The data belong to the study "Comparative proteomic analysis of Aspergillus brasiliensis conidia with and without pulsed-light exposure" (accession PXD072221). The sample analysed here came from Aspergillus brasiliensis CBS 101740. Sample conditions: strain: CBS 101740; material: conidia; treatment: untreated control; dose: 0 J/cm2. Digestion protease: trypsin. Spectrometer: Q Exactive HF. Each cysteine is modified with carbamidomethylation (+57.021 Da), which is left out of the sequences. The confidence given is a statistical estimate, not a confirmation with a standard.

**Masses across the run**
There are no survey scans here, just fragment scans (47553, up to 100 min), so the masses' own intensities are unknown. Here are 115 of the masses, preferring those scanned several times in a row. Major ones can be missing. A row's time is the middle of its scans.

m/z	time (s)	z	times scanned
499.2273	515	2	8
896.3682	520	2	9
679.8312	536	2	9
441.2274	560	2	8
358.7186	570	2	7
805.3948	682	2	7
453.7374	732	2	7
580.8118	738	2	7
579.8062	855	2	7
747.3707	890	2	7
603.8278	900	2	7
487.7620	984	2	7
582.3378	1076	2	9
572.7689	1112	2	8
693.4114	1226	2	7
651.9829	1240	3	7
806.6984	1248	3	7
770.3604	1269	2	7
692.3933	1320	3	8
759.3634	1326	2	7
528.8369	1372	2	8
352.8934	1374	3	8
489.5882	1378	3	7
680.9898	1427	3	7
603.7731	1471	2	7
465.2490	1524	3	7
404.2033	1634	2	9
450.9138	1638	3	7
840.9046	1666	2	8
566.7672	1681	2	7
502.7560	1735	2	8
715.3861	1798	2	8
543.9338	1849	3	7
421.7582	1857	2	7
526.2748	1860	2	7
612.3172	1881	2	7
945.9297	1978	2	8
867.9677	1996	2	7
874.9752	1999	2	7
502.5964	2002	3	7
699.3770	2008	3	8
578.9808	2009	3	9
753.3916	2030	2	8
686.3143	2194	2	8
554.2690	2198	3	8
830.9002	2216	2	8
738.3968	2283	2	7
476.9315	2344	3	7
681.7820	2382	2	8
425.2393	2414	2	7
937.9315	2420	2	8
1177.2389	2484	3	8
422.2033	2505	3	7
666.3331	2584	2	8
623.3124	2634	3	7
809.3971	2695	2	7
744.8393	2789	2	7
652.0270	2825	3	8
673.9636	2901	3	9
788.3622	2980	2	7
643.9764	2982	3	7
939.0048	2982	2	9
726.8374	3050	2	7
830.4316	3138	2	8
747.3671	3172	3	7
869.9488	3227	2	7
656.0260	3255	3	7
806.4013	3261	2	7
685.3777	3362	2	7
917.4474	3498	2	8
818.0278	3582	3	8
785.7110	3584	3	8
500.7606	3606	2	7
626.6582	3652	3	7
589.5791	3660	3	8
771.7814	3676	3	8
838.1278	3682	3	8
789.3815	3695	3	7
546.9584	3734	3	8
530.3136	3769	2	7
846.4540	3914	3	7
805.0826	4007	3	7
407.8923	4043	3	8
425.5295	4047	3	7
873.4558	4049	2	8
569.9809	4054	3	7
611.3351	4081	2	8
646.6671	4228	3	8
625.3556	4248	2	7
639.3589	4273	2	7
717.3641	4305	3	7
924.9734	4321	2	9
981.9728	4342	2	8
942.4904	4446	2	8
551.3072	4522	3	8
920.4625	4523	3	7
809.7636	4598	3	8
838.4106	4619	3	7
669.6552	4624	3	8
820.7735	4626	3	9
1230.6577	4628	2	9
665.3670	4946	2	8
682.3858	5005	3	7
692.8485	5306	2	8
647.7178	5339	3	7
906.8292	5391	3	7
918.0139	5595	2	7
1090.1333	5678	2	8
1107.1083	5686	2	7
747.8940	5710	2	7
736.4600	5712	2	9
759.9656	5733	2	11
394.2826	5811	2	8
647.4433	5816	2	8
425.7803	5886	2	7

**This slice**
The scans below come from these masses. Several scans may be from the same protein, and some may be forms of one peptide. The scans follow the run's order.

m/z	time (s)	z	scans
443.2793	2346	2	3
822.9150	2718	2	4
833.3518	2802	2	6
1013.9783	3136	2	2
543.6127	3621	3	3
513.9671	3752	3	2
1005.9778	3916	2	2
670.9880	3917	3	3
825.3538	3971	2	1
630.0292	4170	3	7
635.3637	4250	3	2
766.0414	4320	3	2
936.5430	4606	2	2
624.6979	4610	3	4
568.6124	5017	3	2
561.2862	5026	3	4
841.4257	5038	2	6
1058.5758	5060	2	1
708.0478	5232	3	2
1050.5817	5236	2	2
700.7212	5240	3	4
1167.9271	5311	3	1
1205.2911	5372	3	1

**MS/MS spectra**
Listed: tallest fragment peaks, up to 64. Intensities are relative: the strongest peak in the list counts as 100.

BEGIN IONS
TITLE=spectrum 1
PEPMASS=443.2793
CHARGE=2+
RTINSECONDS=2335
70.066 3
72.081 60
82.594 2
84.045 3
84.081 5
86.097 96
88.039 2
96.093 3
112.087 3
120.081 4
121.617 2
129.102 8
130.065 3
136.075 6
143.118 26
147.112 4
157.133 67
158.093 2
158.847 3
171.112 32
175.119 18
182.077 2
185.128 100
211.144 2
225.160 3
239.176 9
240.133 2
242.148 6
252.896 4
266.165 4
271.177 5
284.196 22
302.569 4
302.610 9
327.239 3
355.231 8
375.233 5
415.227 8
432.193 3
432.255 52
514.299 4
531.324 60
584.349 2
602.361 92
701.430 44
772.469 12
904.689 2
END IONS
Explained peaks:
175.119,y1 +R
375.233,y3 +SL
432.255,y4 +G
531.324,y5 +V
266.165,y5++
602.361,y6 +A
701.430,y7 +V
772.469,y8 +A
185.128,b2 +LA
284.196,b3 +V
355.231,b4 +A
158.093,y1-NH3
271.177,y2-NH3
415.227,y4-NH3
514.299,y5-NH3
584.349,y6-H2O
157.133,a2
327.239,a4
143.118,internal AV-CO
171.112,internal AV
242.148,internal AVA
72.081,imm V
86.097,imm L/I
112.087,imm R-NH3
Candidate: LAVAVGSLR
Confidence in the match: almost certain
Source protein: Nephrocystin 3-like N-terminal domain-containing protein (ASPBRDRAFT_162737, A0A1L9U5M6)

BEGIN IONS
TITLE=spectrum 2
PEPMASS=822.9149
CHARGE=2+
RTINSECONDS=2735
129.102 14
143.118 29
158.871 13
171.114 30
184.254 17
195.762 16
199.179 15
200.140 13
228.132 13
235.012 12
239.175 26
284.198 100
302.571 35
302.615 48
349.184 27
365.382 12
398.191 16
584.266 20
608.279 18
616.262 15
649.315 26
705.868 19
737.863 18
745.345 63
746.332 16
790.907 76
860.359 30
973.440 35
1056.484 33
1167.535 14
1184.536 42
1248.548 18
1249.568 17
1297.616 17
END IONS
Explained peaks:
349.184,y3 +SSR
608.279,y5 +CV
745.345,y6 +H
860.359,y7 +D
973.440,y8 +L
1248.548,y10 +QM[+15.9949]
737.863,y12++ +LI
171.114,b2 +GI
284.198,b3 +L
616.262,y10-NH3++
705.868,y12-CH4SO++
143.118,a2
Candidate: GILIQM[+15.9949]LDHCVSSR
Confidence in the match: almost certain
Source protein: Nephrocystin 3-like N-terminal domain-containing protein (ASPBRDRAFT_162737, A0A1L9U5M6)

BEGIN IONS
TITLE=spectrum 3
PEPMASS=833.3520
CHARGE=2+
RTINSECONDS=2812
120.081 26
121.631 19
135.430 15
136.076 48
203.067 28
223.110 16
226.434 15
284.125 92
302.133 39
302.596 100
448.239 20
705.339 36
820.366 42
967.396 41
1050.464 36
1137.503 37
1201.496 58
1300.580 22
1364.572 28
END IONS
Explained peaks:
448.239,y4
705.339,y7 +GAE
820.366,y8 +D
967.396,y9 +M[+15.9949]
1201.496,y11 +SF
1364.572,y12 +Y
203.067,b2 +DS
302.133,b3 +V
1050.464,y10-CH4SO
1137.503,y11-CH4SO
284.125,b3-H2O
120.081,imm F
136.076,imm Y
Candidate: DSVYSFM[+15.9949]DGAEEATK
Confidence in the match: almost certain
Source protein: Nephrocystin 3-like N-terminal domain-containing protein (ASPBRDRAFT_162737, A0A1L9U5M6)

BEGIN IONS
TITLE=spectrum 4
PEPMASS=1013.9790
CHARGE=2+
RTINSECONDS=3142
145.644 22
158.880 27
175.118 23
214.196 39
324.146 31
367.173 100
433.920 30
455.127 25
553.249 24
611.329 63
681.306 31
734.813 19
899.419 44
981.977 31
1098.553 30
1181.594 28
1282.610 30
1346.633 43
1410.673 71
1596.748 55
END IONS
Explained peaks:
175.118,y1 +R
611.329,y5
1098.553,y10
1346.633,y12 +TM[+15.9949]
899.419,y15++ +HWQ
367.173,b3 +TQH
553.249,b4 +W
681.306,b5 +Q
1181.594,y11-CH4SO
981.977,precursor-CH4SO++
324.146,internal HW
Candidate: TQHWQTM[+15.9949]TTAVDAAFFR
Confidence in the match: highly likely
Source protein: Nephrocystin 3-like N-terminal domain-containing protein (ASPBRDRAFT_162737, A0A1L9U5M6)

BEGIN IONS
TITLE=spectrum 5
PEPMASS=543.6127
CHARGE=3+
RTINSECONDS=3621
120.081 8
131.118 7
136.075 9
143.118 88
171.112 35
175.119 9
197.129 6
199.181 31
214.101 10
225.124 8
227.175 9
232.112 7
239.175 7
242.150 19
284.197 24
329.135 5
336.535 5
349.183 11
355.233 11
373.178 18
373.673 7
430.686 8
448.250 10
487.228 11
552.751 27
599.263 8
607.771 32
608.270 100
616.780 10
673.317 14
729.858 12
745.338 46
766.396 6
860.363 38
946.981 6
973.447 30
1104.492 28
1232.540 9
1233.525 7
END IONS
Relative to scan 2, the neutral mass is about 16.00 Da lighter. Recurring here: that scan's b2, b3, y3, y5, y6, y7 and y8. Shifted by that mass, divided by the ion's charge: that scan's y10 to 1232.540, y12++ to 729.858.
Explained peaks:
175.119,y1 +R
349.183,y3 +SS
448.250,y4 +V
608.270,y5 +C
745.338,y6 +H
373.178,y6++
860.363,y7 +D
430.686,y7++
973.447,y8 +L
487.228,y8++
1104.492,y9 +M
552.751,y9++
1232.540,y10 +Q
616.780,y10++
673.317,y11++ +I
729.858,y12++ +L
171.112,b2 +GI
284.197,b3 +L
607.771,y10-H2O++
143.118,a2
199.181,internal IL-CO
227.175,internal IL
242.150,internal IQ
355.233,internal LIQ
Candidate: GILIQMLDHCVSSR
Confidence in the match: almost certain
Source protein: Nephrocystin 3-like N-terminal domain-containing protein (ASPBRDRAFT_162737, A0A1L9U5M6)

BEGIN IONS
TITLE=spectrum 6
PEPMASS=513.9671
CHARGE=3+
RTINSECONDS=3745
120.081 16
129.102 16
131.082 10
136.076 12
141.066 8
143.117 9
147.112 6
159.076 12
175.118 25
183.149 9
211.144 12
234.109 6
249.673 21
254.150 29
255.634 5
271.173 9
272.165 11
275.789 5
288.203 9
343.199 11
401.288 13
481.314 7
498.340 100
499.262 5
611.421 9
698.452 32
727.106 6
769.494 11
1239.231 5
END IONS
Explained peaks:
175.118,y1 +R
288.203,y2 +L
401.288,y3 +I
498.340,y4 +P
249.673,y4++
611.421,y5 +L
698.452,y6 +S
769.494,y7 +A
159.076,b2 +GT
272.165,b3 +L
343.199,b4 +A
271.173,y2-NH3
481.314,y4-NH3
141.066,b2-H2O
254.150,b3-H2O
131.082,a2
183.149,internal LP-CO
211.144,internal LP
Candidate: GTLAVNGGTASLPILR
Confidence in the match: almost certain
Source protein: Nephrocystin 3-like N-terminal domain-containing protein (ASPBRDRAFT_162737, A0A1L9U5M6)

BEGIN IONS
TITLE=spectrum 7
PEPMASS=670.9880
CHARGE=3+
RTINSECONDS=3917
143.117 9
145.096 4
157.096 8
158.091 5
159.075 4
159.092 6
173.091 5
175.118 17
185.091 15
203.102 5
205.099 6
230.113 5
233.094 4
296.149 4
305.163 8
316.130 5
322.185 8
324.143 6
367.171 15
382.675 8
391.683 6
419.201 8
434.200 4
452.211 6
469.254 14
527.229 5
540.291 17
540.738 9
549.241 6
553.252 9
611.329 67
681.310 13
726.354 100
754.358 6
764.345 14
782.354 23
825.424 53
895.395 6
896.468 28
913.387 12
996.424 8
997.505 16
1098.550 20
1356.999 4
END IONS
Compared with scan 4, this peptide measures about 16.00 Da lighter. Recurring here: scan 4's b3, b4, b5, y1, y5 and y10.
Explained peaks:
175.118,y1 +R
322.185,y2 +F
469.254,y3 +F
540.291,y4 +A
611.329,y5 +A
726.354,y6 +D
825.424,y7 +V
896.468,y8 +A
997.505,y9 +T
1098.550,y10 +T
230.113,b2 +TQ
367.171,b3 +H
553.252,b4 +W
681.310,b5 +Q
782.354,b6 +T
391.683,b6++
913.387,b7 +M
158.091,y1-NH3
305.163,y2-NH3
764.345,b6-H2O
382.675,b6-H2O++
895.395,b7-H2O
996.424,b8-H2O
549.241,b9-H2O++
754.358,a6
145.096,internal TA-CO
173.091,internal TA
185.091,internal TT-H2O
203.102,internal TT
205.099,internal TM-CO
233.094,internal TM
296.149,internal HW-CO
324.143,internal HW
159.092,imm W
Candidate: TQHWQTMTTAVDAAFFR
Confidence in the match: almost certain
Source protein: Nephrocystin 3-like N-terminal domain-containing protein (ASPBRDRAFT_162737, A0A1L9U5M6)

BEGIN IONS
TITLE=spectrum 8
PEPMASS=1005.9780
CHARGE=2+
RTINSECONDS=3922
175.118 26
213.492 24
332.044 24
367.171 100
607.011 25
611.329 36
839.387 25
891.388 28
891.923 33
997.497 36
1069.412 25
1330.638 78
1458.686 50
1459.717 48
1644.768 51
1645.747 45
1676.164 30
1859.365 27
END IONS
Same neutral mass as scan 7, in a different charge state and at about the same time. The peaks in common include scan 7's b3, y1, y5 and y9.
Explained peaks:
175.118,y1 +R
611.329,y5
997.497,y9
1330.638,y12 +TMT
1458.686,y13 +Q
1644.768,y14 +W
367.171,b3 +TQH
Candidate: TQHWQTMTTAVDAAFFR
Confidence in the match: highly likely
Source protein: Nephrocystin 3-like N-terminal domain-containing protein (ASPBRDRAFT_162737, A0A1L9U5M6)

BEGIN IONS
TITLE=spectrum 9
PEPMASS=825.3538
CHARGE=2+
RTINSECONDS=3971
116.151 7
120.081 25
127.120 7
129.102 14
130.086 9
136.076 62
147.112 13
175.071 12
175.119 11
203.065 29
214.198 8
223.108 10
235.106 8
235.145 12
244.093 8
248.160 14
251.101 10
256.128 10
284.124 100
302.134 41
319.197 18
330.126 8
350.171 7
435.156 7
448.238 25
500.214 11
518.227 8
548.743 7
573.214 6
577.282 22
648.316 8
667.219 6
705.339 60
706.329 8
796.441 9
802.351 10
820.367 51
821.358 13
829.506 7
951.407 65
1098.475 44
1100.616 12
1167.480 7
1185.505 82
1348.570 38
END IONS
Compared with scan 3, the neutral mass is about 16.00 Da lighter. Recurring here: scan 3's b2, b3, y4, y7 and y8. Shifted by that mass: that scan's y9 to 951.407, y11 to 1185.505, y12 to 1348.570.
Explained peaks:
147.112,y1 +K
248.160,y2 +T
319.197,y3 +A
448.238,y4 +E
577.282,y5 +E
648.316,y6 +A
705.339,y7 +G
820.367,y8 +D
951.407,y9 +M
1098.475,y10 +F
1185.505,y11 +S
1348.570,y12 +Y
203.065,b2 +DS
302.134,b3 +V
129.102,y1-H2O
130.086,y1-NH3
802.351,y8-H2O
284.124,b3-H2O
175.071,a2
223.108,internal YS-CO
235.106,internal SF
244.093,internal DGA
251.101,internal YS
330.126,internal AEE
350.171,internal SVY
120.081,imm F
136.076,imm Y
Candidate: DSVYSFMDGAEEATK
Confidence in the match: almost certain
Source protein: Nephrocystin 3-like N-terminal domain-containing protein (ASPBRDRAFT_162737, A0A1L9U5M6)

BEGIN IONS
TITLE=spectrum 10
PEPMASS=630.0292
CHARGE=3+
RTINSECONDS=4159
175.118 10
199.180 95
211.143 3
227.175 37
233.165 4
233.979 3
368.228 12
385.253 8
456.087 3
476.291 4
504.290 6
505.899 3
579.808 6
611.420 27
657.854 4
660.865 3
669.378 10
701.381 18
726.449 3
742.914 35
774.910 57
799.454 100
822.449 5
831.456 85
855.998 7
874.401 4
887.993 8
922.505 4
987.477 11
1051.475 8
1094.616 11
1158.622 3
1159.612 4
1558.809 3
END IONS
Explained peaks:
175.118,y1 +R
385.253,y3 +PI
611.420,y5 +LL
726.449,y6 +D
1158.622,y10
579.808,y10++
657.854,y11++ +R
701.381,y12++ +S
774.910,y13++ +F
831.456,y14++ +I
887.993,y15++ +I
227.175,b2 +LI
368.228,y3-NH3
1094.616,y10-CH4SO
669.378,y12-CH4SO++
742.914,y13-CH4SO++
799.454,y14-CH4SO++
822.449,y14-H2O++
855.998,y15-CH4SO++
199.180,a2
211.143,internal LP
504.290,internal IFSR
Candidate: LIIFSRPM[+15.9949]STDLLPIR
Confidence in the match: almost certain
Source protein: Nephrocystin 3-like N-terminal domain-containing protein (ASPBRDRAFT_162737, A0A1L9U5M6)

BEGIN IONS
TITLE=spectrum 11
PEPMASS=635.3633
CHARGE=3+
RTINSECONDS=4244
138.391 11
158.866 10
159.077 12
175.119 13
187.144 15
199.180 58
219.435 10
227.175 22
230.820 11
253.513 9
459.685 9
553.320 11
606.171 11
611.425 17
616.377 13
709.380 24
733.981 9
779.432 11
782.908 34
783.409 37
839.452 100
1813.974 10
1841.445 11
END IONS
Explained peaks:
175.119,y1 +R
611.425,y5
709.380,y12++
782.908,y13++ +F
839.452,y14++ +I
227.175,b2 +LI
199.180,a2
783.409,y13++ isotope
Candidate: LIIFSRP[+15.9949]M[+15.9949]STDLLPIR
Confidence in the match: less likely
Source protein: Nephrocystin 3-like N-terminal domain-containing protein (ASPBRDRAFT_162737, A0A1L9U5M6), if the peptide is right

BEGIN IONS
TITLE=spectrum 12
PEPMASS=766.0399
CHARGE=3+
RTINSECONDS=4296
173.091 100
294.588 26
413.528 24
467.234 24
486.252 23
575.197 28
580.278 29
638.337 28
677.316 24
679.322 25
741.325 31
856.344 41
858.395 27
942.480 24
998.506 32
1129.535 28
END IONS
Explained peaks:
741.325,y6
856.344,y7 +D
173.091,b2 +TA
998.506,b9
1129.535,b10 +M
Candidate: TAVQSNLHFMLVVDGFDQM[+15.9949]K
Confidence in the match: highly likely
Source protein: Nephrocystin 3-like N-terminal domain-containing protein (ASPBRDRAFT_162737, A0A1L9U5M6)

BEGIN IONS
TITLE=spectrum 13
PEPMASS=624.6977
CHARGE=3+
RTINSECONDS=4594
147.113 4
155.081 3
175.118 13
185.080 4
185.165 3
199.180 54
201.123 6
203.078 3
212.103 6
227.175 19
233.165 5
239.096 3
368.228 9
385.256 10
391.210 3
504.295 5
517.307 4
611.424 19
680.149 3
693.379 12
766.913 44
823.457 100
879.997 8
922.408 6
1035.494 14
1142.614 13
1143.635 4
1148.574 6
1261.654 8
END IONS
Relative to scan 10, this peptide measures about 15.99 Da lighter. Shared peaks include that scan's b2, y1, y3 and y5. Shifted by that mass, divided by the ion's charge: scan 10's y10 to 1142.614, y12++ to 693.379, y13++ to 766.913, y14++ to 823.457, y15++ to 879.997.
Explained peaks:
175.118,y1 +R
385.256,y3 +PI
611.424,y5 +LL
1142.614,y10
693.379,y12++ +SR
766.913,y13++ +F
823.457,y14++ +I
879.997,y15++ +I
227.175,b2 +LI
1261.654,b11
368.228,y3-NH3
199.180,a2
391.210,internal FSR
Candidate: LIIFSRPMSTDLLPIR
Confidence in the match: almost certain
Source protein: Nephrocystin 3-like N-terminal domain-containing protein (ASPBRDRAFT_162737, A0A1L9U5M6)

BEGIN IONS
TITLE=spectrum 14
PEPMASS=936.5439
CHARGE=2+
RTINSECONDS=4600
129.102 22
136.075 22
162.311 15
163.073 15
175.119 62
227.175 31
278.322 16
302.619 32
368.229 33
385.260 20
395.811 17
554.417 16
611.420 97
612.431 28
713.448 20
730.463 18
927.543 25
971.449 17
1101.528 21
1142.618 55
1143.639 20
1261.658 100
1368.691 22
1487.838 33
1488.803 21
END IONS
Same neutral mass as scan 13, in a different charge state and at about the same time. Recurring here: scan 13's b2, b11, y1, y3, y5 and y10.
Explained peaks:
175.119,y1 +R
385.260,y3 +PI
611.420,y5 +LL
1142.618,y10
227.175,b2 +LI
730.463,b6
1261.658,b11
1487.838,b13 +LL
368.229,y3-NH3
713.448,b6-NH3
927.543,precursor-H2O++
Candidate: LIIFSRPMSTDLLPIR
Confidence in the match: highly likely
Source protein: Nephrocystin 3-like N-terminal domain-containing protein (ASPBRDRAFT_162737, A0A1L9U5M6)

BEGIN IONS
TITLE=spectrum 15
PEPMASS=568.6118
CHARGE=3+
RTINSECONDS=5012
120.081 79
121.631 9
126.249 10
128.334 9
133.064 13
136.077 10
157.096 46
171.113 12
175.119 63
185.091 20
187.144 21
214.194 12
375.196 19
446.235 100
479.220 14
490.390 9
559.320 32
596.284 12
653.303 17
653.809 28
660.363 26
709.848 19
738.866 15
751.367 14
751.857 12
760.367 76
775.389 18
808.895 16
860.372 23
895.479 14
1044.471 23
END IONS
Explained peaks:
175.119,y1 +R
375.196,y3 +AE
446.235,y4 +A
559.320,y5 +I
660.363,y6 +T
775.389,y7 +D
653.303,y11++
709.848,y12++ +L
760.367,y13++ +T
808.895,y14++ +P
185.091,b2 +SP
1044.471,b9
751.367,y13-H2O++
751.857,y13-NH3++
157.096,a2
120.081,imm F
Candidate: SPTLDVFFDTIAAER and a sodium ion in place of a proton (+21.982 Da), position not fixed by the fragments
Confidence in the match: highly likely
Source protein: Nephrocystin 3-like N-terminal domain-containing protein (ASPBRDRAFT_162737, A0A1L9U5M6)

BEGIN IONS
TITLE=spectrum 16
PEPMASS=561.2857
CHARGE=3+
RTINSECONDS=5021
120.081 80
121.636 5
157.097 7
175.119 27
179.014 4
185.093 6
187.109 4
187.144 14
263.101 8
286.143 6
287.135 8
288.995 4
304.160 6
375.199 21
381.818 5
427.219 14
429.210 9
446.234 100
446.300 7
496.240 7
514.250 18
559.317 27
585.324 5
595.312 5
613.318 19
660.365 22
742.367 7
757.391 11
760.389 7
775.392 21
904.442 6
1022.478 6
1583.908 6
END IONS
Relative to scan 15, the neutral mass is about 21.98 Da lighter. Shared peaks include that scan's b2, y1, y3, y4, y5, y6 and y7. Shifted by that mass: that scan's b9 to 1022.478.
Explained peaks:
175.119,y1 +R
304.160,y2 +E
375.199,y3 +A
446.234,y4 +A
559.317,y5 +I
660.365,y6 +T
775.392,y7 +D
185.093,b2 +SP
286.143,b3 +T
514.250,b5 +LD
613.318,b6 +V
760.389,b7 +F
1022.478,b9 +FD
287.135,y2-NH3
429.210,y4-NH3
757.391,y7-H2O
904.442,y8-H2O
496.240,b5-H2O
595.312,b6-H2O
742.367,b7-H2O
157.097,a2
585.324,a6
263.101,internal FD
427.219,internal PTLD
120.081,imm F
Candidate: SPTLDVFFDTIAAER
Confidence in the match: almost certain
Source protein: Nephrocystin 3-like N-terminal domain-containing protein (ASPBRDRAFT_162737, A0A1L9U5M6)

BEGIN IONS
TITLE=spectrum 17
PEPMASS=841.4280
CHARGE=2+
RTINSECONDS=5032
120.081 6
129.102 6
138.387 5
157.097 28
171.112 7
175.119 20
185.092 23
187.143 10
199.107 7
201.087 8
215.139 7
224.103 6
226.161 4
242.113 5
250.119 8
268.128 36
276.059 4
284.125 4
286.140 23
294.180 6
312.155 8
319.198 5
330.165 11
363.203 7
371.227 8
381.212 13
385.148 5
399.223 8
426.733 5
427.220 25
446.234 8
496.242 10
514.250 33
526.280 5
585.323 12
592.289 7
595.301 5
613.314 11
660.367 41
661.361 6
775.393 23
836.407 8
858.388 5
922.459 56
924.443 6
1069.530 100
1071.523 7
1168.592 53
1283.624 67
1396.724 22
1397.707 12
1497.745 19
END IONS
Same neutral mass as scan 16, at another charge and at about the same time. The peaks in common include that scan's b2, b3, b5, b6, y1, y4, y6 and y7.
Explained peaks:
175.119,y1 +R
446.234,y4 +AAE
660.367,y6 +TI
775.393,y7 +D
922.459,y8 +F
1069.530,y9 +F
1168.592,y10 +V
1283.624,y11 +D
1497.745,y13 +TL
185.092,b2 +SP
286.140,b3 +T
399.223,b4 +L
514.250,b5 +D
613.314,b6 +V
268.128,b3-H2O
381.212,b4-H2O
496.242,b5-H2O
157.097,a2
371.227,a4
585.323,a6
171.112,internal PT-CO
187.143,internal TL-CO
199.107,internal PT
201.087,internal AE
215.139,internal TL
312.155,internal TLD-H2O
330.165,internal TLD
427.220,internal PTLD
120.081,imm F
Candidate: SPTLDVFFDTIAAER
Confidence in the match: almost certain
Source protein: Nephrocystin 3-like N-terminal domain-containing protein (ASPBRDRAFT_162737, A0A1L9U5M6)

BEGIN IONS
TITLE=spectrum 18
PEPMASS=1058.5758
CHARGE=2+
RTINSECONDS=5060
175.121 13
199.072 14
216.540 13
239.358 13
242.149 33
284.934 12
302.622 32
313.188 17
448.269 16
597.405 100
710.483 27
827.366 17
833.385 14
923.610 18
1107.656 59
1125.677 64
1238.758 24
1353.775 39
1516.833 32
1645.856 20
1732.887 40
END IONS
Explained peaks:
175.121,y1 +R
597.405,y5
710.483,y6 +I
923.610,y8 +NV
1125.677,y9 +W[+15.9949]
1238.758,y10 +I
1353.775,y11 +D
1516.833,y12 +Y
242.149,b2 +LQ
313.188,b3 +A
Candidate: LQAASEYDIW[+15.9949]NVIPIVIR
Confidence in the match: highly likely
Source protein: Nephrocystin 3-like N-terminal domain-containing protein (ASPBRDRAFT_162737, A0A1L9U5M6)

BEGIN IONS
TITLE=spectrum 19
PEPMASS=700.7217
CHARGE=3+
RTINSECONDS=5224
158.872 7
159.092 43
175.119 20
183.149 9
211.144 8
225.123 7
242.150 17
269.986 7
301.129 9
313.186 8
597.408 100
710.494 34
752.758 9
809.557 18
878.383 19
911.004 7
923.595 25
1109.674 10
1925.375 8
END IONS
Against scan 18, this peptide measures about 15.99 Da lighter. The peaks in common include that scan's b2, b3, y1, y5, y6 and y8. Moved by the same mass: that scan's y9 to 1109.674.
Explained peaks:
175.119,y1 +R
597.408,y5
710.494,y6 +I
809.557,y7 +V
923.595,y8 +N
1109.674,y9 +W
242.150,b2 +LQ
313.186,b3 +A
878.383,b8
225.123,b2-NH3
183.149,internal IP-CO
211.144,internal IP
301.129,internal WN
159.092,imm W
Candidate: LQAASEYDIWNVIPIVIR
Confidence in the match: almost certain
Source protein: Nephrocystin 3-like N-terminal domain-containing protein (ASPBRDRAFT_162737, A0A1L9U5M6)

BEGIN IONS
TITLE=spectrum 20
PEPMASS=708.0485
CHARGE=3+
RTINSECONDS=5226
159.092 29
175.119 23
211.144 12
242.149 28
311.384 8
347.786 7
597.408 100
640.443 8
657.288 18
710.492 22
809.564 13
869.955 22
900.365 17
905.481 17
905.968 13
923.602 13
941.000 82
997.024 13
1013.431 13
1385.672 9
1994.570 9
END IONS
Compared with scan 19, the neutral mass is about 21.98 Da heavier. Shared peaks include that scan's b2, y1, y5, y6, y7 and y8. Shifted by that mass: that scan's b8 to 900.365.
Explained peaks:
175.119,y1 +R
597.408,y5
710.492,y6 +I
809.564,y7 +V
923.602,y8 +N
869.955,y14++
905.481,y15++ +A
941.000,y16++ +A
242.149,b2 +LQ
900.365,b8
211.144,internal IP
159.092,imm W
Candidate: LQAASEYDIWNVIPIVIR, carrying a sodium ion in place of a proton (+21.982 Da) at an undetermined site
Confidence in the match: highly likely
Source protein: Nephrocystin 3-like N-terminal domain-containing protein (ASPBRDRAFT_162737, A0A1L9U5M6)

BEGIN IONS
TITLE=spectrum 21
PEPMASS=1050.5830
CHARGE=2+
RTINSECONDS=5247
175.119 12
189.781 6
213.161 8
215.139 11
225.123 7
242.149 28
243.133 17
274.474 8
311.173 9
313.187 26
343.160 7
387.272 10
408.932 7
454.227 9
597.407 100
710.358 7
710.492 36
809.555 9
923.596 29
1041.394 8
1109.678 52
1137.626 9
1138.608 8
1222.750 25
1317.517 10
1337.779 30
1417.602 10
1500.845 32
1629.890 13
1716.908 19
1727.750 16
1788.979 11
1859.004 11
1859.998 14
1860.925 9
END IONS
Same neutral mass as scan 19, in a different charge state and at about the same time. Shared peaks include scan 19's b2, b3, y1, y5, y6, y7, y8 and y9.
Explained peaks:
175.119,y1 +R
387.272,y3 +VI
597.407,y5 +PI
710.492,y6 +I
809.555,y7 +V
923.596,y8 +N
1109.678,y9 +W
1222.750,y10 +I
1337.779,y11 +D
1500.845,y12 +Y
1629.890,y13 +E
1716.908,y14 +S
1859.004,y16 +AA
242.149,b2 +LQ
313.187,b3 +A
225.123,b2-NH3
454.227,b5-NH3
213.161,internal VI
1859.998,y16 isotope
Candidate: LQAASEYDIWNVIPIVIR
Confidence in the match: almost certain
Source protein: Nephrocystin 3-like N-terminal domain-containing protein (ASPBRDRAFT_162737, A0A1L9U5M6)

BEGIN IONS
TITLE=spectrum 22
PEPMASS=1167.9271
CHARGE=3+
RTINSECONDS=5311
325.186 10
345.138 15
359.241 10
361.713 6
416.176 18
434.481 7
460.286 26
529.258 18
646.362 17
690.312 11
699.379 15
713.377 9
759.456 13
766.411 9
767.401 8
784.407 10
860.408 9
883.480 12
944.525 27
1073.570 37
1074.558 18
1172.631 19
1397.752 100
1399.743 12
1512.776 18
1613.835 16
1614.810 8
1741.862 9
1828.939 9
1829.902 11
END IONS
Explained peaks: no assignments
Candidate: unknown

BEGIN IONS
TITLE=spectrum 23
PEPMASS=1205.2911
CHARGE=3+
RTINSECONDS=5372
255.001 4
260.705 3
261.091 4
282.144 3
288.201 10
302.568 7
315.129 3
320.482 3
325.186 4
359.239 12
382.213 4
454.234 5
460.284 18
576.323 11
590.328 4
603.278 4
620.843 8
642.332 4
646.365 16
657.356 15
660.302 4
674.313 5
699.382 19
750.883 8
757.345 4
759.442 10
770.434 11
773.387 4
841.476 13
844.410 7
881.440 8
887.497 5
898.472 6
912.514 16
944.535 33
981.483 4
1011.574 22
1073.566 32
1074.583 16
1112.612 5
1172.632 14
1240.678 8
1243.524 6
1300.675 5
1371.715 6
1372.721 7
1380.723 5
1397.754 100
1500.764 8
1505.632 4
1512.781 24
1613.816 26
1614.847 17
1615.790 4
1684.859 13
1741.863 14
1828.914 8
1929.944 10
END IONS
Explained peaks: no assignments
Candidate: no reliable match

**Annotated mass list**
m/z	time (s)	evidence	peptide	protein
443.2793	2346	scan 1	LAVAVGSLR	Nephrocystin 3-like N-terminal domain-containing protein (A0A1L9U5M6)
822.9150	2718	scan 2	GILIQM[+15.9949]LDHCVSSR	Nephrocystin 3-like N-terminal domain-containing protein (A0A1L9U5M6)
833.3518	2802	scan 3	DSVYSFM[+15.9949]DGAEEATK	Nephrocystin 3-like N-terminal domain-containing protein (A0A1L9U5M6)
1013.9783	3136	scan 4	TQHWQTM[+15.9949]TTAVDAAFFR	Nephrocystin 3-like N-terminal domain-containing protein (A0A1L9U5M6)
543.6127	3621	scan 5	GILIQMLDHCVSSR	Nephrocystin 3-like N-terminal domain-containing protein (A0A1L9U5M6)
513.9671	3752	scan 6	GTLAVNGGTASLPILR	Nephrocystin 3-like N-terminal domain-containing protein (A0A1L9U5M6)
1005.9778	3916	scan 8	TQHWQTMTTAVDAAFFR	Nephrocystin 3-like N-terminal domain-containing protein (A0A1L9U5M6)
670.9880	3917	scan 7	TQHWQTMTTAVDAAFFR	Nephrocystin 3-like N-terminal domain-containing protein (A0A1L9U5M6)
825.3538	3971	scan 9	DSVYSFMDGAEEATK	Nephrocystin 3-like N-terminal domain-containing protein (A0A1L9U5M6)
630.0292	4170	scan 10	LIIFSRPM[+15.9949]STDLLPIR	Nephrocystin 3-like N-terminal domain-containing protein (A0A1L9U5M6)
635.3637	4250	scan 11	LIIFSRP[+15.9949]M[+15.9949]STDLLPIR (only a guess)	Nephrocystin 3-like N-terminal domain-containing protein (A0A1L9U5M6), if the peptide is right
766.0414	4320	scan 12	TAVQSNLHFMLVVDGFDQM[+15.9949]K	Nephrocystin 3-like N-terminal domain-containing protein (A0A1L9U5M6)
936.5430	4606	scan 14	LIIFSRPMSTDLLPIR	Nephrocystin 3-like N-terminal domain-containing protein (A0A1L9U5M6)
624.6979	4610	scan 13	LIIFSRPMSTDLLPIR	Nephrocystin 3-like N-terminal domain-containing protein (A0A1L9U5M6)
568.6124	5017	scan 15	SPTLDVFFDTIAAER with a sodium ion in place of a proton (+21.982 Da); the site is not settled	Nephrocystin 3-like N-terminal domain-containing protein (A0A1L9U5M6)
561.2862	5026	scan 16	SPTLDVFFDTIAAER	Nephrocystin 3-like N-terminal domain-containing protein (A0A1L9U5M6)
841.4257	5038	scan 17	SPTLDVFFDTIAAER	Nephrocystin 3-like N-terminal domain-containing protein (A0A1L9U5M6)
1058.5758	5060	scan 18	LQAASEYDIW[+15.9949]NVIPIVIR	Nephrocystin 3-like N-terminal domain-containing protein (A0A1L9U5M6)
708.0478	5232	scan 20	LQAASEYDIWNVIPIVIR and a sodium ion in place of a proton (+21.982 Da), position not fixed by the fragments	Nephrocystin 3-like N-terminal domain-containing protein (A0A1L9U5M6)
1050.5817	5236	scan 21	LQAASEYDIWNVIPIVIR	Nephrocystin 3-like N-terminal domain-containing protein (A0A1L9U5M6)
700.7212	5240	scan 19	LQAASEYDIWNVIPIVIR	Nephrocystin 3-like N-terminal domain-containing protein (A0A1L9U5M6)
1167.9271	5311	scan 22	not assigned	-
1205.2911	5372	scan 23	not assigned	-

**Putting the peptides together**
- Scans 1, 2, 3, 4, 5, 6, 7, 8, 9, 10, 12, 13, 14, 15, 16, 17, 18, 19, 20 and 21: 9 peptides of Nephrocystin 3-like N-terminal domain-containing protein (ASPBRDRAFT_162737, A0A1L9U5M6). These scans cover residues 8-23, 48-62, 83-106, 184-200, 299-316, 331-344, 380-399 and 423-438 of its 2001 residues. Scan 11 may belong here too.